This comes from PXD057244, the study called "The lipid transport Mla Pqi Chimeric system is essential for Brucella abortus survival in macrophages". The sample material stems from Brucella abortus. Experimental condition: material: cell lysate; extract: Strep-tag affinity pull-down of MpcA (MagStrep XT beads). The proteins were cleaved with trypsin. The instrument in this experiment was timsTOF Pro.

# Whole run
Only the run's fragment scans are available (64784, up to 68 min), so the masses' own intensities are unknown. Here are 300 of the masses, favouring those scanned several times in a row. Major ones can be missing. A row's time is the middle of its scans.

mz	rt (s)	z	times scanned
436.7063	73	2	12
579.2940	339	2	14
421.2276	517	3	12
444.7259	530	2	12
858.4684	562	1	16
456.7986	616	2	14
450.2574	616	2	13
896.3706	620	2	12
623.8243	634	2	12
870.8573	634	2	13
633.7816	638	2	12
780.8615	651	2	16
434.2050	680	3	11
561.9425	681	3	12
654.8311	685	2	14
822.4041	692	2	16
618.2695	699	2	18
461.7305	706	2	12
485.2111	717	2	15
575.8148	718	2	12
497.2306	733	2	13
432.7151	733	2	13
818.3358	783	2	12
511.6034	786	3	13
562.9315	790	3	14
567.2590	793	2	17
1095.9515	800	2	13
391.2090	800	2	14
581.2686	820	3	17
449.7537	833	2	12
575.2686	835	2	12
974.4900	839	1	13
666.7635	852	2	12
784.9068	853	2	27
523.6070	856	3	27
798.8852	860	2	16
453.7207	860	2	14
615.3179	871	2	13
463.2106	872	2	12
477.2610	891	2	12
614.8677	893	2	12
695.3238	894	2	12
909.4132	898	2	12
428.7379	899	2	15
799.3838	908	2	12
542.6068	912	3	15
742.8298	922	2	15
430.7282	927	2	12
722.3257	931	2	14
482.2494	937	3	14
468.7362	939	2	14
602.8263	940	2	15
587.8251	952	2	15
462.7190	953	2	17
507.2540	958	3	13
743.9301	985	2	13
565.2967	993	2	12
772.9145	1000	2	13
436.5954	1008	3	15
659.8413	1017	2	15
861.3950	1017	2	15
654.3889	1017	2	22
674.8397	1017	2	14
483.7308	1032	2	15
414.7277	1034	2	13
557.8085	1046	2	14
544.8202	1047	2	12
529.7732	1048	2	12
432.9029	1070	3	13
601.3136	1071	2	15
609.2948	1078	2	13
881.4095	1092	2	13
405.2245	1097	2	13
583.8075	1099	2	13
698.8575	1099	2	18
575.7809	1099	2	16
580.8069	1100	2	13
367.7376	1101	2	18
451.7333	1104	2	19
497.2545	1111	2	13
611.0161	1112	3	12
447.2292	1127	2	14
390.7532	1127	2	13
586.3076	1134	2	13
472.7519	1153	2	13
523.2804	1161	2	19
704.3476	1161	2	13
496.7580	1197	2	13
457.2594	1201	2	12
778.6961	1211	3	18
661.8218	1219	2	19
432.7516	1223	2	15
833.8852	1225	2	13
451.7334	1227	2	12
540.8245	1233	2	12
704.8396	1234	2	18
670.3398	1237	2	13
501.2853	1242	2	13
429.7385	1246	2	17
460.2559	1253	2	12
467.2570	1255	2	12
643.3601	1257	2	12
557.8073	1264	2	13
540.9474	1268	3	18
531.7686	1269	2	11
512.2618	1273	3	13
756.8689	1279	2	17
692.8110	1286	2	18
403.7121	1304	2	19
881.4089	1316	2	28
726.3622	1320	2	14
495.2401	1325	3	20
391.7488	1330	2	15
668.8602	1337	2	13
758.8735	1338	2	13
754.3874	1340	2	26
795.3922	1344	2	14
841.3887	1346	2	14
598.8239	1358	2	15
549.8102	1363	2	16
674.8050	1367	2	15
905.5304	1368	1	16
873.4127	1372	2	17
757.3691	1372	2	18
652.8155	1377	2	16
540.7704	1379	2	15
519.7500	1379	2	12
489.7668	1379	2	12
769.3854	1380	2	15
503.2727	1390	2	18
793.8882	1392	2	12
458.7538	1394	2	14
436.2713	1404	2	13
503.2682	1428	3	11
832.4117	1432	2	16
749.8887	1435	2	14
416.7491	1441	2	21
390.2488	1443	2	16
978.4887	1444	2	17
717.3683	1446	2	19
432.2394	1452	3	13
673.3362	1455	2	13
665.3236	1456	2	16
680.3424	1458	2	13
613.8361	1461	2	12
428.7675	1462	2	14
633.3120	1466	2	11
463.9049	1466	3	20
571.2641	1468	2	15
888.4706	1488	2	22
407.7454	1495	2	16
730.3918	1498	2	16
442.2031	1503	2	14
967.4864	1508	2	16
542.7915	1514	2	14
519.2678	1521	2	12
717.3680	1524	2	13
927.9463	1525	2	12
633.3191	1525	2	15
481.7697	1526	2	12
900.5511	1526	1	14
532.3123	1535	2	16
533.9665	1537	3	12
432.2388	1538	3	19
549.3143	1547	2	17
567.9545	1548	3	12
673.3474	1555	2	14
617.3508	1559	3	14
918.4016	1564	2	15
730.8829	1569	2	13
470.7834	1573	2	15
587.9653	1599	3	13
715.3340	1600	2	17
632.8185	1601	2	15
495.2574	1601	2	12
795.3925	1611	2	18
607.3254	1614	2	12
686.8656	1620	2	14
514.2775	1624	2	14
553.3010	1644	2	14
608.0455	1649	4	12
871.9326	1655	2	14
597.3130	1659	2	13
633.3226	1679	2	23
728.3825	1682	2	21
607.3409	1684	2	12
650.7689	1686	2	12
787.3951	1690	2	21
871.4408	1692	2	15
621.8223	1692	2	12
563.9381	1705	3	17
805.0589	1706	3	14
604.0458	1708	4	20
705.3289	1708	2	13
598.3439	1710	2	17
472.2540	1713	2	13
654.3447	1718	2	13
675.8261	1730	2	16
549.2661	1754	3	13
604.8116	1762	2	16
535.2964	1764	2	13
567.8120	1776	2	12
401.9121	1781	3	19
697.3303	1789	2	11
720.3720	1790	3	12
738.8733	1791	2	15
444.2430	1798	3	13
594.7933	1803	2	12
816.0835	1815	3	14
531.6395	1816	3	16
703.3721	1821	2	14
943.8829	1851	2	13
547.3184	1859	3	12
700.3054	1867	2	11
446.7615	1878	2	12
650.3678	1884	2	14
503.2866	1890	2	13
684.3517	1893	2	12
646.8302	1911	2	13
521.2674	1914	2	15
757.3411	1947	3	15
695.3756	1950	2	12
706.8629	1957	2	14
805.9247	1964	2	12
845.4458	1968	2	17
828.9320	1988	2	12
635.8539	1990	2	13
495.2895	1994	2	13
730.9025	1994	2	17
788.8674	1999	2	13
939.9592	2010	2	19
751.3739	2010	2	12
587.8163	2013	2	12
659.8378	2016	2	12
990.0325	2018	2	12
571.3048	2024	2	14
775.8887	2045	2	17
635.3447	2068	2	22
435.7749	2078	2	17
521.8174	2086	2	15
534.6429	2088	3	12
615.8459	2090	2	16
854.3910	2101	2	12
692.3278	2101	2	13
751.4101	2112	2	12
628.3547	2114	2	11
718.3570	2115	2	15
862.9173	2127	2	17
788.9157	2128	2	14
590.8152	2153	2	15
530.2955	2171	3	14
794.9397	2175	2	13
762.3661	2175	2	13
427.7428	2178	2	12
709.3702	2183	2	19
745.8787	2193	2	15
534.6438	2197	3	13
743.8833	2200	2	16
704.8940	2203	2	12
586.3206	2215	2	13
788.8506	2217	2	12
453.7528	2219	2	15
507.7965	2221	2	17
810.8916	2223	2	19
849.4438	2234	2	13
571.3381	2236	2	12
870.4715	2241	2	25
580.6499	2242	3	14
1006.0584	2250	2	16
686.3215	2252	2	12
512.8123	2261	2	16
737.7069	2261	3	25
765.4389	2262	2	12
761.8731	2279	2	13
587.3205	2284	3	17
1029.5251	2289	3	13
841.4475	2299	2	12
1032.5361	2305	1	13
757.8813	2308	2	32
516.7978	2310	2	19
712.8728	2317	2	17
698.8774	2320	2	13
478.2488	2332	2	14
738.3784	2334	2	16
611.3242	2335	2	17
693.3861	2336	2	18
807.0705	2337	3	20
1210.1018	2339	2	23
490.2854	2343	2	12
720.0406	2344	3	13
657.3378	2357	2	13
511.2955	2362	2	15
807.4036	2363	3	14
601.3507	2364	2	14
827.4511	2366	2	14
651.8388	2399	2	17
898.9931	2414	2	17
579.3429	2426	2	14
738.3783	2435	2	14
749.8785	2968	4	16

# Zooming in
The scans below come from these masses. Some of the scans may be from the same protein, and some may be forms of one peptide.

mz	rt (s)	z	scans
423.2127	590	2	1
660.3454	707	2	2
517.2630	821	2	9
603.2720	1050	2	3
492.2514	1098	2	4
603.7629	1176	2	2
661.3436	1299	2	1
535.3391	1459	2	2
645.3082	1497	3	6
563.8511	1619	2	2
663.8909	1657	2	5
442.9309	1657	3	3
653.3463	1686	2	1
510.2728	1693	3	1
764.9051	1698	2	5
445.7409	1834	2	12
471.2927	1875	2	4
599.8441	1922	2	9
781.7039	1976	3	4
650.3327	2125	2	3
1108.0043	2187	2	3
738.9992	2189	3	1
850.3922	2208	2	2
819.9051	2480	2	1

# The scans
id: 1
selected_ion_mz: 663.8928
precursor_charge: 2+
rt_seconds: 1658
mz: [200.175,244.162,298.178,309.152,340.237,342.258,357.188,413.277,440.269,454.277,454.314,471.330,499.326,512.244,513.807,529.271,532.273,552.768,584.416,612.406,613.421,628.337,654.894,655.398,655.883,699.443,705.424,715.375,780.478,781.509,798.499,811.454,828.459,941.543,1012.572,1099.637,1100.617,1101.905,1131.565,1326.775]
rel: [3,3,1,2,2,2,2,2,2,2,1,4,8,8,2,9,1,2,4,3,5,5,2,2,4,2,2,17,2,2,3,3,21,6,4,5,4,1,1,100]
Sequence: KVSAIISVPGEAR (99%)
Peak annotations:
y5	529.271
y6	628.337
y7	715.375
y8	828.459
y9	941.543
y10	1012.572
b5	499.326
b6	612.406
b7	699.443
b8	798.499
y3-H2O	357.188
y5-NH3	512.244
b3-NH3	298.178
a2	200.175
a5	471.330
a6	584.416
precursor-H2O++	654.894
precursor	1326.775
int IISV	413.277
precursor-H2O++ 13C	655.398

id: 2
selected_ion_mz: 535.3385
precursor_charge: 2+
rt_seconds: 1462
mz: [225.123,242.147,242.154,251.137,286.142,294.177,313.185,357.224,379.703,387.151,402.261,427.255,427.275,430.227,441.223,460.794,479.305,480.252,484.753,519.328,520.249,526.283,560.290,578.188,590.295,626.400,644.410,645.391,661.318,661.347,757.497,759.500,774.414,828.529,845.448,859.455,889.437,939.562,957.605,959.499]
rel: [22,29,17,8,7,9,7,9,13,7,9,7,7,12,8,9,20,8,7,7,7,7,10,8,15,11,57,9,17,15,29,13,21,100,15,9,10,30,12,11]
Sequence: LQAIEIVRK (90%)
Peak annotations:
y5	644.410
y6	757.497
y7	828.529
b2	242.147
b3	313.185
y5-H2O	626.400
y8-NH3	939.562
b2-NH3	225.123
int AIEI	427.255

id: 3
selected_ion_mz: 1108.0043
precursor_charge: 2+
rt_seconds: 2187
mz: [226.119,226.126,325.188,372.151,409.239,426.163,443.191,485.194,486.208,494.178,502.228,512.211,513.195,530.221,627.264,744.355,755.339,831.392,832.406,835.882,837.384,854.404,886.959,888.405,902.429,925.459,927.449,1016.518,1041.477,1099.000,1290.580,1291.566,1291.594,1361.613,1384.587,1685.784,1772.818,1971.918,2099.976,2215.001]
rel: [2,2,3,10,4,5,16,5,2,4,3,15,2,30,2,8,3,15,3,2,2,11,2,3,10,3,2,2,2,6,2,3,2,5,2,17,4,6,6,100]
Sequence: DQQASPQVADC[+57.0215]IASGYDYVK (99%)
Peak annotations:
y3	409.239
y6	744.355
y7	831.392
y8	902.429
y11	1290.580
y12	1361.613
y15	1685.784
y16	1772.818
y18	1971.918
y19	2099.976
b3	372.151
b4	443.191
b5	530.221
b6	627.264
b7	755.339
b8	854.404
y19-H2O++	1041.477
b4-NH3	426.163
b5-H2O	512.211
b5-NH3	513.195
b8-NH3	837.384
a5	502.228
precursor-H2O++	1099.000
precursor	2215.001
int PQ	226.119
int PQV	325.188
y11 13C	1291.594

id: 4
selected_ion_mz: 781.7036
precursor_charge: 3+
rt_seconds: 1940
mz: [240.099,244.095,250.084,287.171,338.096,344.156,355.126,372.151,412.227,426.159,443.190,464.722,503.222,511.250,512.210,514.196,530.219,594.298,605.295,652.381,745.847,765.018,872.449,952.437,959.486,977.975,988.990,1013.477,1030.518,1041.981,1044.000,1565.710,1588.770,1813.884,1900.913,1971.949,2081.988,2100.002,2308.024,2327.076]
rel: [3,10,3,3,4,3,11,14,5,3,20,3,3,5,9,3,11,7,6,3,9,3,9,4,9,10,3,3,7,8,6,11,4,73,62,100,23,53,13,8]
Compared with scan 3, this peptide measures about 128.09 Da heavier. Recurring here: scan 3's b3, b4 and b5. Shifted by that mass: that scan's y6 to 872.449 (y7 here), y7 to 959.486 (y8 here), y8 to 1030.518 (y9 here), y15 to 1813.884 (y16 here), y16 to 1900.913 (y17 here).
Sequence: DQQASPQVADC[+57.0215]IASGYDYVKK (90%)
Peak annotations:
y7	872.449
y8	959.486
y9	1030.518
y14	1588.770
y16	1813.884
y17	1900.913
y18	1971.949
y19	2100.002
b2	244.095
b3	372.151
b4	443.190
b5	530.219
y18-NH3++	977.975
y19-H2O	2081.988
y19-NH3++	1041.981
b3-NH3	355.126
b4-NH3	426.159
b5-H2O	512.210
a3	344.156
int PQVAD	511.250

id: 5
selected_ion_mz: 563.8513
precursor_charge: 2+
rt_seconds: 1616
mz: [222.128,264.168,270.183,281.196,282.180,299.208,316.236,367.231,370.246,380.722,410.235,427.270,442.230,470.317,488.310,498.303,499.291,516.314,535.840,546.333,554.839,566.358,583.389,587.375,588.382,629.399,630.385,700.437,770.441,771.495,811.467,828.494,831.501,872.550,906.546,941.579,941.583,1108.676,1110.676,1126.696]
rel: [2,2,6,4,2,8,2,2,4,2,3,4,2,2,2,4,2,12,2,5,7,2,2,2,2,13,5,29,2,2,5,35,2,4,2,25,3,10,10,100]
Sequence: GKLQAIEIVR (99%)
Peak annotations:
y4	516.314
y5	629.399
y6	700.437
y7	828.494
y8	941.579
b3	299.208
b4	427.270
b5	498.303
y3-NH3	370.246
y4-NH3	499.291
y7-NH3	811.467
b3-H2O	281.196
b3-NH3	282.180
precursor	1126.696
int QAIE	442.230

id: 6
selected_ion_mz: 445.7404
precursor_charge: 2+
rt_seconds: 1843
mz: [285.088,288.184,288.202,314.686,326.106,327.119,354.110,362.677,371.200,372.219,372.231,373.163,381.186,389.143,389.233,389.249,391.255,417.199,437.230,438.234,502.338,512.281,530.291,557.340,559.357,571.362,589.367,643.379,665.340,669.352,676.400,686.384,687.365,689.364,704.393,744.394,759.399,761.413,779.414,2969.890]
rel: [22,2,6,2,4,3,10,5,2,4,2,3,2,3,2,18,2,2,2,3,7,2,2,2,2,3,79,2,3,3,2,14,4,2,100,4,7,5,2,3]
Sequence: WDSITLR (99%)
Peak annotations:
y2	288.202
y3	389.249
y4	502.338
y5	589.367
y6	704.393
b3	389.143
y3-NH3	372.219
y5-H2O	571.362
y6-H2O	686.384
y6-NH3	687.365
precursor-NH3++	437.230
int DSIT	417.199

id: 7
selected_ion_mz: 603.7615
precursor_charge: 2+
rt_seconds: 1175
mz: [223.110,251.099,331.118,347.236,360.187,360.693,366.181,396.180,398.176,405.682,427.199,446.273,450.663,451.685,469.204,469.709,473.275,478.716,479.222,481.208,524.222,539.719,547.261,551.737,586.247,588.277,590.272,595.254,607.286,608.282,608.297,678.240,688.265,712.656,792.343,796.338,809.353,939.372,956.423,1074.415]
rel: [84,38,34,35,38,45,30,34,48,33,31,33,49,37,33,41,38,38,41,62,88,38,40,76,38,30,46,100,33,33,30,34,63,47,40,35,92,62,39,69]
Sequence: not identified

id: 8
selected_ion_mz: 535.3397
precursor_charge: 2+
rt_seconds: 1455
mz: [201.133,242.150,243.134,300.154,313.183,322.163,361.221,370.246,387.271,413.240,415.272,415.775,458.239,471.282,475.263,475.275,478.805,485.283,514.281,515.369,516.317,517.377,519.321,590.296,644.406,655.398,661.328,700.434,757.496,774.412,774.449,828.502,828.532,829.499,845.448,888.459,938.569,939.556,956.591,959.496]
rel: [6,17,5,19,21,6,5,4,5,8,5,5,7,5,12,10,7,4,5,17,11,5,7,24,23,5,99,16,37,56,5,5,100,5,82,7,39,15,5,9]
The same precursor as scan 2 and at about the same time. Shared peaks include that scan's b2, b3, y5, y6 and y7.
Sequence: LQAIEIVRK (99%)
Peak annotations:
y4	515.369
y5	644.406
y6	757.496
y7	828.532
y8	956.591
y8++	478.805
b2	242.150
b3	313.183
y6-H2O++	370.246
y8-H2O	938.569
y8-NH3	939.556

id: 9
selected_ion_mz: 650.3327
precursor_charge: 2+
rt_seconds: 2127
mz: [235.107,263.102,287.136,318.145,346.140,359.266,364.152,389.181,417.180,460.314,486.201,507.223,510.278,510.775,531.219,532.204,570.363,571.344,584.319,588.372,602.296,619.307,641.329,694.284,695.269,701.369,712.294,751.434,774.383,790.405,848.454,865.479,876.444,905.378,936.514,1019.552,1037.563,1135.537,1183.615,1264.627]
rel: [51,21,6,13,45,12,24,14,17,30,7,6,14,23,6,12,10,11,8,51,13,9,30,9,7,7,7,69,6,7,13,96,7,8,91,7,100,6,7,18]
Sequence: DFTANYQTLVK (99%)
Peak annotations:
y3	359.266
y4	460.314
y5	588.372
y6	751.434
y7	865.479
y8	936.514
y9	1037.563
b2	263.102
b3	364.152
b6	712.294
y5-H2O	570.363
y5-NH3	571.344
y7-NH3	848.454
y9-H2O	1019.552
y9-H2O++	510.278
y9-NH3++	510.775
b3-H2O	346.140
b4-H2O	417.180
b5-H2O	531.219
b5-NH3	532.204
b6-H2O	694.284
b6-NH3	695.269
b10-H2O	1135.537
a2	235.107
precursor-H2O++	641.329
int TAN	287.136
int NYQT	507.223

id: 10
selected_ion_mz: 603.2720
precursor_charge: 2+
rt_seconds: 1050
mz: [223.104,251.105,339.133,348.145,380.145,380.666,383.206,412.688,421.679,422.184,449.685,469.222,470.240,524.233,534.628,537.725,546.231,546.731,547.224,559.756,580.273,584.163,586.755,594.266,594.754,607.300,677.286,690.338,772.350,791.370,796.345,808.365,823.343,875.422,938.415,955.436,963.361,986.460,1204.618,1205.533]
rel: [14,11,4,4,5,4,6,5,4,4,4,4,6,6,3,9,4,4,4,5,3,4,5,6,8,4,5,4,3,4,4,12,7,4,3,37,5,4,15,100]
Sequence: SYFSNHSNHI (99%)
Peak annotations:
y3	383.206
y4	470.240
y5	607.300
y7	808.365
y8	955.436
y9++	559.756
b2	251.105
b7	823.343
b9++	537.725
y8-NH3	938.415
y8-H2O++	469.222
a2	223.104
precursor-H2O++	594.266
precursor-NH3++	594.754
precursor	1205.533

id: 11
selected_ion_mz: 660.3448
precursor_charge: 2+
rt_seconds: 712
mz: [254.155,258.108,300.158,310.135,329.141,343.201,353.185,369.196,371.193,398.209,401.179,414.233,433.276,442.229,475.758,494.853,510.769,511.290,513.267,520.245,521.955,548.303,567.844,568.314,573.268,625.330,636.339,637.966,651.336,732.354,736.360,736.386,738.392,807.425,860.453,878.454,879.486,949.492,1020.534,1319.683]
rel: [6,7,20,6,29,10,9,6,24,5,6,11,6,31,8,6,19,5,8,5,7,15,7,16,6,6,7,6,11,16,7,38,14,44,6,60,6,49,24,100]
Sequence: ADIAAAATSDKSAK (99%)
Peak annotations:
y4	433.276
y5	548.303
y7	736.386
y8	807.425
y9	878.454
y10	949.492
y11	1020.534
y11++	510.769
b3	300.158
b4	371.193
b5	442.229
b6	513.267
y9-H2O	860.453
b4-H2O	353.185
a5	414.233
precursor-H2O++	651.336
precursor	1319.683

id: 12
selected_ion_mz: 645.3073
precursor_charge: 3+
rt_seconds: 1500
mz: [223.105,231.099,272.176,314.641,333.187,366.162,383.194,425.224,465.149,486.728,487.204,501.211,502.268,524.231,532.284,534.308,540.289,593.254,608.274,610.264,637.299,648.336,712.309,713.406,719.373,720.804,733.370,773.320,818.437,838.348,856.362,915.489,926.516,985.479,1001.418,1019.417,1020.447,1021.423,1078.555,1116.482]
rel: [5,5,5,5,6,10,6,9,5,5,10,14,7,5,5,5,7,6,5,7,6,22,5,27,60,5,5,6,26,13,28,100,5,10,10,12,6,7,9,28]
Sequence: MPHSASTGSYPVADSLSAR (99%)
Peak annotations:
y3	333.187
y6	648.336
y7	719.373
y8	818.437
y9	915.489
y10	1078.555
b3	366.162
b5	524.231
b7	712.309
b9	856.362
b10	1019.417
b11	1116.482
b12++	608.274
b6-H2O	593.254
b9-H2O	838.348
b10-H2O	1001.418
b10-H2O++	501.211
int PVAD	383.194

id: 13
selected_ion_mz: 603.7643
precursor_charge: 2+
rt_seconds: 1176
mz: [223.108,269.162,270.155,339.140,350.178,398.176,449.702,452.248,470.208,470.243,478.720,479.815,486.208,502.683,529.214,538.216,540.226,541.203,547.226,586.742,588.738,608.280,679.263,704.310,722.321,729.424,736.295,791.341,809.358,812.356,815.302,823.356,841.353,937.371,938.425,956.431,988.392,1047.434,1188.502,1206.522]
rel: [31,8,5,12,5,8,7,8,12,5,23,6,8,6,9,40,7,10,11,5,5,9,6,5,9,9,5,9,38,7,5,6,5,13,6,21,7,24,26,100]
Relative to scan 10, this peptide measures about 0.98 Da heavier. Shifted by that mass, divided by the ion's charge: scan 10's b9++ to 538.216, y5 to 608.280, y7 to 809.358, y8 to 956.431.
Sequence: SYFSNHSN[+0.9840]HI (80%); alternatively SYFSN[+0.9840]HSNHI (10%)
The doubt is over which residue is modified.
Peak annotations for the first candidate:
y2	269.162
y5	608.280
y6	722.321
y7	809.358
y8	956.431
y8++	478.720
b3	398.176
b6	736.295
b9++	538.216
y6-H2O	704.310
y7-H2O	791.341
y8-H2O	938.425
y8-NH3++	470.208
b9-H2O++	529.214
a2	223.108
precursor	1206.522
int SNH	339.140
int FSNH	486.208

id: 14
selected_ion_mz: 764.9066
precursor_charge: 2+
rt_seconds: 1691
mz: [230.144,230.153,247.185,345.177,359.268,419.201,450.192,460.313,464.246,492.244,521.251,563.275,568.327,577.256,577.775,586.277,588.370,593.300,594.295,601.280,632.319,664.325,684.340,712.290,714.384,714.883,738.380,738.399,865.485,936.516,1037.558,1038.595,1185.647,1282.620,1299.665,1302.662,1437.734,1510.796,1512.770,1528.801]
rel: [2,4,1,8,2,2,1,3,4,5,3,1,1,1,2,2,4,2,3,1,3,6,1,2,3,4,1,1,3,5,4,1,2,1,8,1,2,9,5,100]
Against scan 9, the neutral mass is about 229.15 Da heavier. Recurring here: that scan's y3, y4, y5, y7, y8 and y9. Moved by the same mass: that scan's b2 to 492.244 (b4 here), b3 to 593.300 (b5 here).
Sequence: TKDFTANYQTLVK (99%)
Peak annotations:
y3	359.268
y4	460.313
y5	588.370
y7	865.485
y8	936.516
y9	1037.558
y11	1299.665
y12++	714.384
b2	230.153
b3	345.177
b4	492.244
b5	593.300
b6	664.325
y11-NH3	1282.620
b10-NH3++	577.256
precursor	1528.801
y12++ 13C	714.883

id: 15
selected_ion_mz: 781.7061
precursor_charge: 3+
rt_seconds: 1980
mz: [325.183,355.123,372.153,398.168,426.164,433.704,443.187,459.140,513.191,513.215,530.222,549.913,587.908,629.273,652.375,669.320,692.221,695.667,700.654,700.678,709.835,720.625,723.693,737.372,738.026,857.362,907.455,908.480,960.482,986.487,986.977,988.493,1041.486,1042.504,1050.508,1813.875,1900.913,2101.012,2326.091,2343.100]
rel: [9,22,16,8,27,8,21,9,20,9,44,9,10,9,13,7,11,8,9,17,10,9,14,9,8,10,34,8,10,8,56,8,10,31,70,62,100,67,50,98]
The same precursor as scan 4. The peaks in common include that scan's b3, b4, b5, y16 and y17.
Sequence: DQQASPQVADC[+57.0215]IASGYDYVKK (90%)
Peak annotations:
y5	652.375
y12++	709.835
y16	1813.875
y16++	907.455
y17	1900.913
y18++	986.487
y19++	1050.508
y19+++	700.678
b3	372.153
b4	443.187
b5	530.222
y19-H2O++	1041.486
b3-NH3	355.123
b4-NH3	426.164
b5-NH3	513.191
precursor	2343.100

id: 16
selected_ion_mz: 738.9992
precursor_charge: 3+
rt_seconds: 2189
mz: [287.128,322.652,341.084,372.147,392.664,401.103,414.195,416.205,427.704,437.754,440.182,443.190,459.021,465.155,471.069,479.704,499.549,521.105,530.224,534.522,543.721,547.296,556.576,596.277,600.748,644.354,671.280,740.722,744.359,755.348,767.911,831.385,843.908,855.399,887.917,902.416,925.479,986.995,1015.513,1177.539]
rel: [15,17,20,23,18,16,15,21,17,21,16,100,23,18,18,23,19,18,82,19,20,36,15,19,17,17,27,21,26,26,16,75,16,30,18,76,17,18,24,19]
Same neutral mass as scan 3, at another charge and at about the same time. Shared peaks include that scan's b3, b4, b5, y6, y7 and y8.
Sequence: DQQASPQVADC[+57.0215]IASGYDYVK (90%)
Peak annotations:
y6	744.359
y7	831.385
y7++	416.205
y8	902.416
y9	1015.513
b3	372.147
b4	443.190
b5	530.224
int PQVADC[+57.0215]	671.280

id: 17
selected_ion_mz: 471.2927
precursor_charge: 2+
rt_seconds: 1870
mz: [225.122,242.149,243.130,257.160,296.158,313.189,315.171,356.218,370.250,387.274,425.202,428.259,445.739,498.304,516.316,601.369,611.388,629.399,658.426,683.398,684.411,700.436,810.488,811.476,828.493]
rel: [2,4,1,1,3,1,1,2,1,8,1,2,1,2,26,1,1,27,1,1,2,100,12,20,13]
Relative to scan 2, this peptide measures about 128.09 Da lighter. Shared peaks include that scan's b2 and b3. Moved by the same mass: scan 2's y5 to 516.316 (y4 here), y6 to 629.399 (y5 here), y7 to 700.436 (y6 here).
Sequence: LQAIEIVR (99%)
Peak annotations:
y3	387.274
y4	516.316
y5	629.399
y6	700.436
y7	828.493
b2	242.149
b3	313.189
y2-NH3	257.160
y3-NH3	370.250
y4-H2O	498.304
y5-H2O	611.388
y6-NH3	683.398
y7-H2O	810.488
y7-NH3	811.476
b2-NH3	225.122
b3-NH3	296.158
int IEI	356.218

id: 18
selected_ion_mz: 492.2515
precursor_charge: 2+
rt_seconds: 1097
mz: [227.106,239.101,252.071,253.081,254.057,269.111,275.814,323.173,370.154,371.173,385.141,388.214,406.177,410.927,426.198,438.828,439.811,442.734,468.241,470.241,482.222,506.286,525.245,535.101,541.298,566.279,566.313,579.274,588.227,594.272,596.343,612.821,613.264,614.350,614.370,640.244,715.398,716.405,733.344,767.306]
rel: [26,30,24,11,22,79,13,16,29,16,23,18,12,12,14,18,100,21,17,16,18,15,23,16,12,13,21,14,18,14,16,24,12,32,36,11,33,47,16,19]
Sequence: MHTPVGDVK (90%)
Peak annotations:
y6	614.350
y7	715.398
b3	370.154
b5	566.279
y6-H2O	596.343

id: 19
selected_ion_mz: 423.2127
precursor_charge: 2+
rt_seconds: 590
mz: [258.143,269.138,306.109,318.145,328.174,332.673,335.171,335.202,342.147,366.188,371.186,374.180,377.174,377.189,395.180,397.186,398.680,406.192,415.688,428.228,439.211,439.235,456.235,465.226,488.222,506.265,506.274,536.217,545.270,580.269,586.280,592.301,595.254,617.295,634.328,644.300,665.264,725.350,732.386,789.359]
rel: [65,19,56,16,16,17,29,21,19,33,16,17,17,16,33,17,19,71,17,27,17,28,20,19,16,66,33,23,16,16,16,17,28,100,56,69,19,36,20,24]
Sequence: NPQVMEK (98%)
Peak annotations:
y4	506.265
y5	634.328
y6++	366.188
b4	439.235
y2-H2O	258.143
y5-NH3	617.295

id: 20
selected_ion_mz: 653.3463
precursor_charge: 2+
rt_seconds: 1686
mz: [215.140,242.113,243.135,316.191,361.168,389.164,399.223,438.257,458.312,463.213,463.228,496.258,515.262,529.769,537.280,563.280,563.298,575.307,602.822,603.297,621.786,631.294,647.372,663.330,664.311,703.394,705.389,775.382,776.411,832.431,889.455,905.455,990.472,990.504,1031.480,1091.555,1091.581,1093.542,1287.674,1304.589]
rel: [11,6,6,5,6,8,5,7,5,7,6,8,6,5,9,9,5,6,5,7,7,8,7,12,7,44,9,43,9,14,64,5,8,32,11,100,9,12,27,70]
Sequence: TITTGEGGMVLAR (99%)
Peak annotations:
y4	458.312
y7	703.394
y8	832.431
y9	889.455
y10	990.504
y11	1091.555
y12++	602.822
b2	215.140
b3	316.191
b6	603.297
y11-H2O++	537.280
b4-H2O	399.223
a6	575.307

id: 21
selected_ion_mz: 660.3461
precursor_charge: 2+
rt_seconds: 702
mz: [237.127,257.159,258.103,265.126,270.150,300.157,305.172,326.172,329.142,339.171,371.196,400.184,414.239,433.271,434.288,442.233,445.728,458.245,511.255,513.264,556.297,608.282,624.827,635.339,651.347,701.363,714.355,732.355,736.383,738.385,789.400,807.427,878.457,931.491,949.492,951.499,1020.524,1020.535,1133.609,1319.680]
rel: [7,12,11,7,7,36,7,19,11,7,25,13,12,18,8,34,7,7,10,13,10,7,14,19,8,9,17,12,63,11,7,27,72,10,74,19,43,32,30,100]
The same precursor as scan 11 and at about the same time. Shared peaks include that scan's b5, b6, y4, y7, y8, y9, y10 and y11.
Sequence: ADIAAAATSDKSAK (99%)
Peak annotations:
y4	433.271
y6	635.339
y7	736.383
y8	807.427
y9	878.457
y10	949.492
y11	1020.535
y12	1133.609
y13++	624.827
b3	300.157
b4	371.196
b5	442.233
b6	513.264
y8-H2O	789.400
y10-H2O	931.491
a5	414.239
precursor-H2O++	651.347
precursor	1319.680

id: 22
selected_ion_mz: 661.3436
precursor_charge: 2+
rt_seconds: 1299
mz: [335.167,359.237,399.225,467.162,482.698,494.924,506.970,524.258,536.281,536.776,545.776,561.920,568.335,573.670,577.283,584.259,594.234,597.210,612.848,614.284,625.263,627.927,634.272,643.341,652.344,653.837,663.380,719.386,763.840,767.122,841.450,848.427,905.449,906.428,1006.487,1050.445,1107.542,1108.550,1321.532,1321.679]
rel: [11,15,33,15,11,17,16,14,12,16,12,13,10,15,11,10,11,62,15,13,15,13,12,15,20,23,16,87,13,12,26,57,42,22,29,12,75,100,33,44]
Compared with scan 20, the neutral mass is about 15.99 Da heavier. Moved by the same mass: that scan's y7 to 719.386, y8 to 848.427, y9 to 905.449, y10 to 1006.487, y11 to 1107.542.
Sequence: TITTGEGGM[+15.9949]VLAR (99%)
Peak annotations:
y3	359.237
y7	719.386
y8	848.427
y9	905.449
y10	1006.487
y11	1107.542
y9-CH4SO	841.450
b4-H2O	399.225
precursor-H2O++	652.344
precursor	1321.679
y11 13C	1108.550

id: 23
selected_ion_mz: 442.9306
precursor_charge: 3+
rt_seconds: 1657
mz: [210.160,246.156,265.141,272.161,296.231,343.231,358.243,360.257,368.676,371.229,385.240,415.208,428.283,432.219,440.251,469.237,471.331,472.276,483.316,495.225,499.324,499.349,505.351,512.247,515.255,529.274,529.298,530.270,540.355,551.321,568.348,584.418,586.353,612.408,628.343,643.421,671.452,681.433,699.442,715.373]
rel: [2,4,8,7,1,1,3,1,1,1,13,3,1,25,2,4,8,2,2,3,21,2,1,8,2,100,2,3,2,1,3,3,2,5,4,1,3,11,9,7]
The same neutral mass as scan 1, in a different charge state and at about the same time. Shared peaks include scan 1's b5, b6, b7, y5, y6 and y7.
Sequence: KVSAIISVPGEAR (99%)
Peak annotations:
y2	246.156
y4	432.219
y5	529.274
y5++	265.141
y6	628.343
y7	715.373
b5	499.324
b6	612.408
b7	699.442
y5-NH3	512.247
b2-H2O	210.160
b7-H2O	681.433
a5	471.331
int SAI	272.161
int VSAI	371.229

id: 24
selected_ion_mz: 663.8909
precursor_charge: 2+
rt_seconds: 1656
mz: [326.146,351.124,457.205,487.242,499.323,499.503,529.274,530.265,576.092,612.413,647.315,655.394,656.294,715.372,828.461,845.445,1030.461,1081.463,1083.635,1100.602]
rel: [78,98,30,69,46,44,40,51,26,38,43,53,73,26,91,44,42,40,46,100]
The same neutral mass as scan 23, at another charge and at about the same time. Recurring here: scan 23's b5, b6, y5 and y7.
Sequence: KVSAIISVPGEAR (90%)
Peak annotations:
y5	529.274
y7	715.372
y8	828.461
b5	499.323
b6	612.413

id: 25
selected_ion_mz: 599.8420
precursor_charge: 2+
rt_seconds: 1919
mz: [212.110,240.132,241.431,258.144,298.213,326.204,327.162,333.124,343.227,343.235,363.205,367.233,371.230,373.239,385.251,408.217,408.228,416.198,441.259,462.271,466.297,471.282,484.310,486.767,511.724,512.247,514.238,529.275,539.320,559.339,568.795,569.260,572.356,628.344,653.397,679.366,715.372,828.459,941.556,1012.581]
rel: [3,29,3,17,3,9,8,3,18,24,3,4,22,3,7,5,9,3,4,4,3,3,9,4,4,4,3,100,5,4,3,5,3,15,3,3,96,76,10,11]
Compared with scan 24, the neutral mass is about 128.10 Da lighter. Shared peaks include scan 24's y5, y7 and y8. Moved by the same mass: scan 24's b5 to 371.230 (b4 here), b6 to 484.310 (b5 here).
Sequence: VSAIISVPGEAR (99%)
Peak annotations:
y5	529.275
y6	628.344
y7	715.372
y8	828.459
y9	941.556
y9++	471.282
y10	1012.581
b3	258.144
b4	371.230
b5	484.310
y5-NH3	512.247
y9-H2O++	462.271
b3-H2O	240.132
b5-H2O	466.297
a4	343.235
int AII	298.213

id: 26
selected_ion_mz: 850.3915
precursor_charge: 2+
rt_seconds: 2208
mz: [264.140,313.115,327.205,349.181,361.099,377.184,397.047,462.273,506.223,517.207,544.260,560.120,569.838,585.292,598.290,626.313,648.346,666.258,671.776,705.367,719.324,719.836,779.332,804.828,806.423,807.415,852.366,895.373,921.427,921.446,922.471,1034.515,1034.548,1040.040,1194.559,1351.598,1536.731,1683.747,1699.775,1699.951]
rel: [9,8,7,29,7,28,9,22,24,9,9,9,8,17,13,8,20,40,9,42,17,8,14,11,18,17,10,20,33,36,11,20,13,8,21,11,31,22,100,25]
Sequence: YVNEC[+57.0215]LDTGWISSR (99%)
Peak annotations:
y3	349.181
y4	462.273
y5	648.346
y6	705.367
y7	806.423
y8	921.446
y9	1034.515
y10	1194.559
y12++	719.324
y13	1536.731
b3	377.184
b4	506.223
b5	666.258
b6	779.332
b11	1351.598
precursor	1699.775
int NEC[+57.0215]L	517.207

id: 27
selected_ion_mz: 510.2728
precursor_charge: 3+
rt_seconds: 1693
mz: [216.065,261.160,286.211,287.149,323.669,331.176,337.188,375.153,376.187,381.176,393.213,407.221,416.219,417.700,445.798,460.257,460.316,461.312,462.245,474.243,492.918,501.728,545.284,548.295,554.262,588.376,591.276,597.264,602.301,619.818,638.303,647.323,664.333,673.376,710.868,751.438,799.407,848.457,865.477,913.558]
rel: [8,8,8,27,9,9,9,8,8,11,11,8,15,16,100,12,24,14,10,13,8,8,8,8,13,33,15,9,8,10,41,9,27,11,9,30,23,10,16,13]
The same neutral mass as scan 14, in a different charge state and at about the same time. Recurring here: scan 14's b6, y4, y5 and y7.
Sequence: TKDFTANYQTLVK (90%)
Peak annotations:
y4	460.316
y5	588.376
y6	751.438
y7	865.477
b6	664.333
y7-NH3	848.457
b4-H2O	474.243
b6-H2O++	323.669
b7-NH3++	381.176

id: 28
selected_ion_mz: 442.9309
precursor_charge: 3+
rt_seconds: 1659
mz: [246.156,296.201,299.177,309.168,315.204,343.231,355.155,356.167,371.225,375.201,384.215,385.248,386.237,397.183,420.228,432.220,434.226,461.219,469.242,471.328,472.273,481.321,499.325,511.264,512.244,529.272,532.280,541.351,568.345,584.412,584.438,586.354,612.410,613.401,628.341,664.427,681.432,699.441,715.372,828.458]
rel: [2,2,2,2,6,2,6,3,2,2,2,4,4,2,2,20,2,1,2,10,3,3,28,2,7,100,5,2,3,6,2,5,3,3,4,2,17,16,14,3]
Same neutral mass as scan 1, in a different charge state and at about the same time. Recurring here: that scan's b5, b6, b7, y5, y6, y7 and y8.
Sequence: KVSAIISVPGEAR (99%)
Peak annotations:
y2	246.156
y3	375.201
y4	432.220
y5	529.272
y6	628.341
y7	715.372
y8	828.458
b3	315.204
b4	386.237
b5	499.325
b6	612.410
b7	699.441
y5-H2O	511.264
y5-NH3	512.244
b7-H2O	681.432
a5	471.328
a6	584.412
int SAII	385.248

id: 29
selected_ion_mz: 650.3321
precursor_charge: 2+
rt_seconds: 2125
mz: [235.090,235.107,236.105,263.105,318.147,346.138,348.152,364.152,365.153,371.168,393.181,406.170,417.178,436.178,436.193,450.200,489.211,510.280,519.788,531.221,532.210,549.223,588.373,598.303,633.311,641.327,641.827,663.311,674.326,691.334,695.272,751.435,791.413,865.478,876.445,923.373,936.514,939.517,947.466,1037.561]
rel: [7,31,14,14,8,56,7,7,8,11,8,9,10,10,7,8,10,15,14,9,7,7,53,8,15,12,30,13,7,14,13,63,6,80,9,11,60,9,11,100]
Same precursor as scan 9 and at about the same time. The peaks in common include scan 9's b2, b3, y5, y6, y7, y8 and y9.
Sequence: DFTANYQTLVK (99%)
Peak annotations:
y5	588.373
y6	751.435
y7	865.478
y8	936.514
y9	1037.561
b2	263.105
b3	364.152
y9-H2O++	510.280
b3-H2O	346.138
b4-H2O	417.178
b5-H2O	531.221
b5-NH3	532.210
b6-NH3	695.272
a2	235.107
precursor-H2O++	641.327
int NYQ	406.170
int TANY	450.200

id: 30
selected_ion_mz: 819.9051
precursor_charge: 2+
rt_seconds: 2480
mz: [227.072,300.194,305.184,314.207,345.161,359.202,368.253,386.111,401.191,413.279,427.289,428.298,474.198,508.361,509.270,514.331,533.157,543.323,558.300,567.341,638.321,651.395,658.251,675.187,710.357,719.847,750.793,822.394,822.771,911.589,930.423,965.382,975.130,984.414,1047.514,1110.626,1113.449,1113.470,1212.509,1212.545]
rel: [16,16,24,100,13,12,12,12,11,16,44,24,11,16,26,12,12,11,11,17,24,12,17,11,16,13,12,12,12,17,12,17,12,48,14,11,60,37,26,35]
Sequence: SLLLVEDC[+57.0215]AEGFGTK (99%)
Peak annotations:
y3	305.184
y5	509.270
y6	638.321
y9	984.414
y10	1113.449
y11	1212.509
y13++	719.847
b3	314.207
b4	427.289

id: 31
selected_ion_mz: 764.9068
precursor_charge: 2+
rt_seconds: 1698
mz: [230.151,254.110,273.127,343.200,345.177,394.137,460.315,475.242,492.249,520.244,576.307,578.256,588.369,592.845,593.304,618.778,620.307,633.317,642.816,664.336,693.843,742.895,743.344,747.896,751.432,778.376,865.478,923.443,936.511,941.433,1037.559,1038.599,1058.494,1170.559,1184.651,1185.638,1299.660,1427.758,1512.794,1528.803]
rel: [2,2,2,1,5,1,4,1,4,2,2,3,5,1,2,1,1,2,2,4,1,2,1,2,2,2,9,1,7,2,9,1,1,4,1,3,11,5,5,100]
The same precursor as scan 14 and at about the same time. Shared peaks include that scan's b5, b6, y4, y5, y7, y8, y9 and y11.
Sequence: TKDFTANYQTLVK (99%)
Peak annotations:
y4	460.315
y5	588.369
y6	751.432
y7	865.478
y8	936.511
y9	1037.559
y10	1184.651
y11	1299.660
y12	1427.758
b2	230.151
b3	345.177
b4	492.249
b5	593.304
b6	664.336
b7	778.376
b8	941.433
b10	1170.559
b8-H2O	923.443
b11-H2O++	633.317
precursor	1528.803
int QTL	343.200

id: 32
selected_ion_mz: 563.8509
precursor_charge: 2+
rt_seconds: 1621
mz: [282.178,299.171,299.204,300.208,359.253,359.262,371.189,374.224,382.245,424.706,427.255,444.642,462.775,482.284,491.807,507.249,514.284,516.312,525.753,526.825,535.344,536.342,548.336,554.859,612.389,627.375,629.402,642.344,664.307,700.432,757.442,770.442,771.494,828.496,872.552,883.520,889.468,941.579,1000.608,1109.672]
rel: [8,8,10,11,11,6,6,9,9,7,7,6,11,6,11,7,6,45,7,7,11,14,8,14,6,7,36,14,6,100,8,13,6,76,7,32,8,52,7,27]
The same precursor as scan 5 and at about the same time. Shared peaks include that scan's b3, y4, y5, y6, y7 and y8.
Sequence: GKLQAIEIVR (99%)
Peak annotations:
y4	516.312
y5	629.402
y6	700.432
y7	828.496
y8	941.579
y9++	535.344
b3	299.204
b8++	427.255
y8-NH3++	462.775
y9-NH3++	526.825
b3-NH3	282.178

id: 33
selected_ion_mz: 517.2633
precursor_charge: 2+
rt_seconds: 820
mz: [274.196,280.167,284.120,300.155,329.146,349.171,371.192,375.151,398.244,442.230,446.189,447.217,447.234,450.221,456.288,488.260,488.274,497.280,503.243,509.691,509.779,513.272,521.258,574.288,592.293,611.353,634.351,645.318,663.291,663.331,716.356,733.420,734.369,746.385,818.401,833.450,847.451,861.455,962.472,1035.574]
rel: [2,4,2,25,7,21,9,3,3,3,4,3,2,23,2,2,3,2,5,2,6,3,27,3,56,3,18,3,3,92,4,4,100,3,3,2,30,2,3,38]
Against scan 11, this peptide measures about 286.16 Da lighter. The peaks in common include that scan's b3, b4, b5 and b6. Moved by the same mass: that scan's y7 to 450.221 (y4 here), y8 to 521.258 (y5 here), y9 to 592.293 (y6 here), y10 to 663.331 (y7 here), y11 to 734.369 (y8 here).
Sequence: ADIAAAATSDK (99%)
Peak annotations:
y3	349.171
y4	450.221
y5	521.258
y6	592.293
y7	663.331
y8	734.369
y9	847.451
y10	962.472
b3	300.155
b4	371.192
b5	442.230
b6	513.272
y5-H2O	503.243
y6-H2O	574.288
y7-H2O	645.318
y8-H2O	716.356
int ATSD	375.151

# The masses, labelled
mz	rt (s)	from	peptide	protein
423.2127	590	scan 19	NPQVMEK	GDP-perosamine synthase (Q57EK4)
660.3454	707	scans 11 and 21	ADIAAAATSDKSAK	Excinuclease ABC subunit A (Q57DS6)
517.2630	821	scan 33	ADIAAAATSDK	Excinuclease ABC subunit A (Q57DS6)
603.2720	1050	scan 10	SYFSNHSNHI	GDP-perosamine synthase (Q57EK4)
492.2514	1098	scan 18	MHTPVGDVK	GDP-perosamine synthase (Q57EK4)
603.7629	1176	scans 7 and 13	SYFSNHSN[+0.9840]HI (site uncertain)	GDP-perosamine synthase (Q57EK4)
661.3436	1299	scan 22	TITTGEGGM[+15.9949]VLAR	GDP-perosamine synthase (Q57EK4)
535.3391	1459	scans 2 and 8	LQAIEIVRK	Excinuclease ABC subunit A (Q57DS6)
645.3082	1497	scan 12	MPHSASTGSYPVADSLSAR	GDP-perosamine synthase (Q57EK4)
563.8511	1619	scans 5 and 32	GKLQAIEIVR	Excinuclease ABC subunit A (Q57DS6)
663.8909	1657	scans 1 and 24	KVSAIISVPGEAR	Excinuclease ABC subunit A (Q57DS6)
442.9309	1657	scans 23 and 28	KVSAIISVPGEAR	Excinuclease ABC subunit A (Q57DS6)
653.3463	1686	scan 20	TITTGEGGMVLAR	GDP-perosamine synthase (Q57EK4)
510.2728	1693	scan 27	TKDFTANYQTLVK	Excinuclease ABC subunit A (Q57DS6)
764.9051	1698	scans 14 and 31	TKDFTANYQTLVK	Excinuclease ABC subunit A (Q57DS6)
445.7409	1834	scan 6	WDSITLR	Excinuclease ABC subunit A (Q57DS6)
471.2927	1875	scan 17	LQAIEIVR	Excinuclease ABC subunit A (Q57DS6)
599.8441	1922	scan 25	VSAIISVPGEAR	Excinuclease ABC subunit A (Q57DS6)
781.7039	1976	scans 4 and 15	DQQASPQVADC[+57.0215]IASGYDYVKK	Excinuclease ABC subunit A (Q57DS6)
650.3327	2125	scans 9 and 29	DFTANYQTLVK	Excinuclease ABC subunit A (Q57DS6)
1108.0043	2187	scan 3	DQQASPQVADC[+57.0215]IASGYDYVK	Excinuclease ABC subunit A (Q57DS6)
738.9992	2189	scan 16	DQQASPQVADC[+57.0215]IASGYDYVK	Excinuclease ABC subunit A (Q57DS6)
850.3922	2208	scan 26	YVNEC[+57.0215]LDTGWISSR	GDP-perosamine synthase (Q57EK4)
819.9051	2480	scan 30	SLLLVEDC[+57.0215]AEGFGTK	GDP-perosamine synthase (Q57EK4)

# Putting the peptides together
- Scans 1, 2, 3, 4, 5, 6, 8, 9, 11, 14, 15, 16, 17, 21, 23, 24, 25, 27, 28, 29, 31, 32 and 33: 12 peptides of Excinuclease ABC subunit A (BruAb1_0841, Q57DS6). These scans cover residues 29-62, 74-87, 95-107, 115-121 and 127-137 of its 137 residues.
- Scans 10, 12, 13, 18, 19, 20, 22, 26 and 30: 7 peptides of GDP-perosamine synthase (BruAb1_0544, Q57EK4). These scans cover residues 17-30, 147-161, 183-202, 268-276, 316-334 and 358-367 of its 367 residues.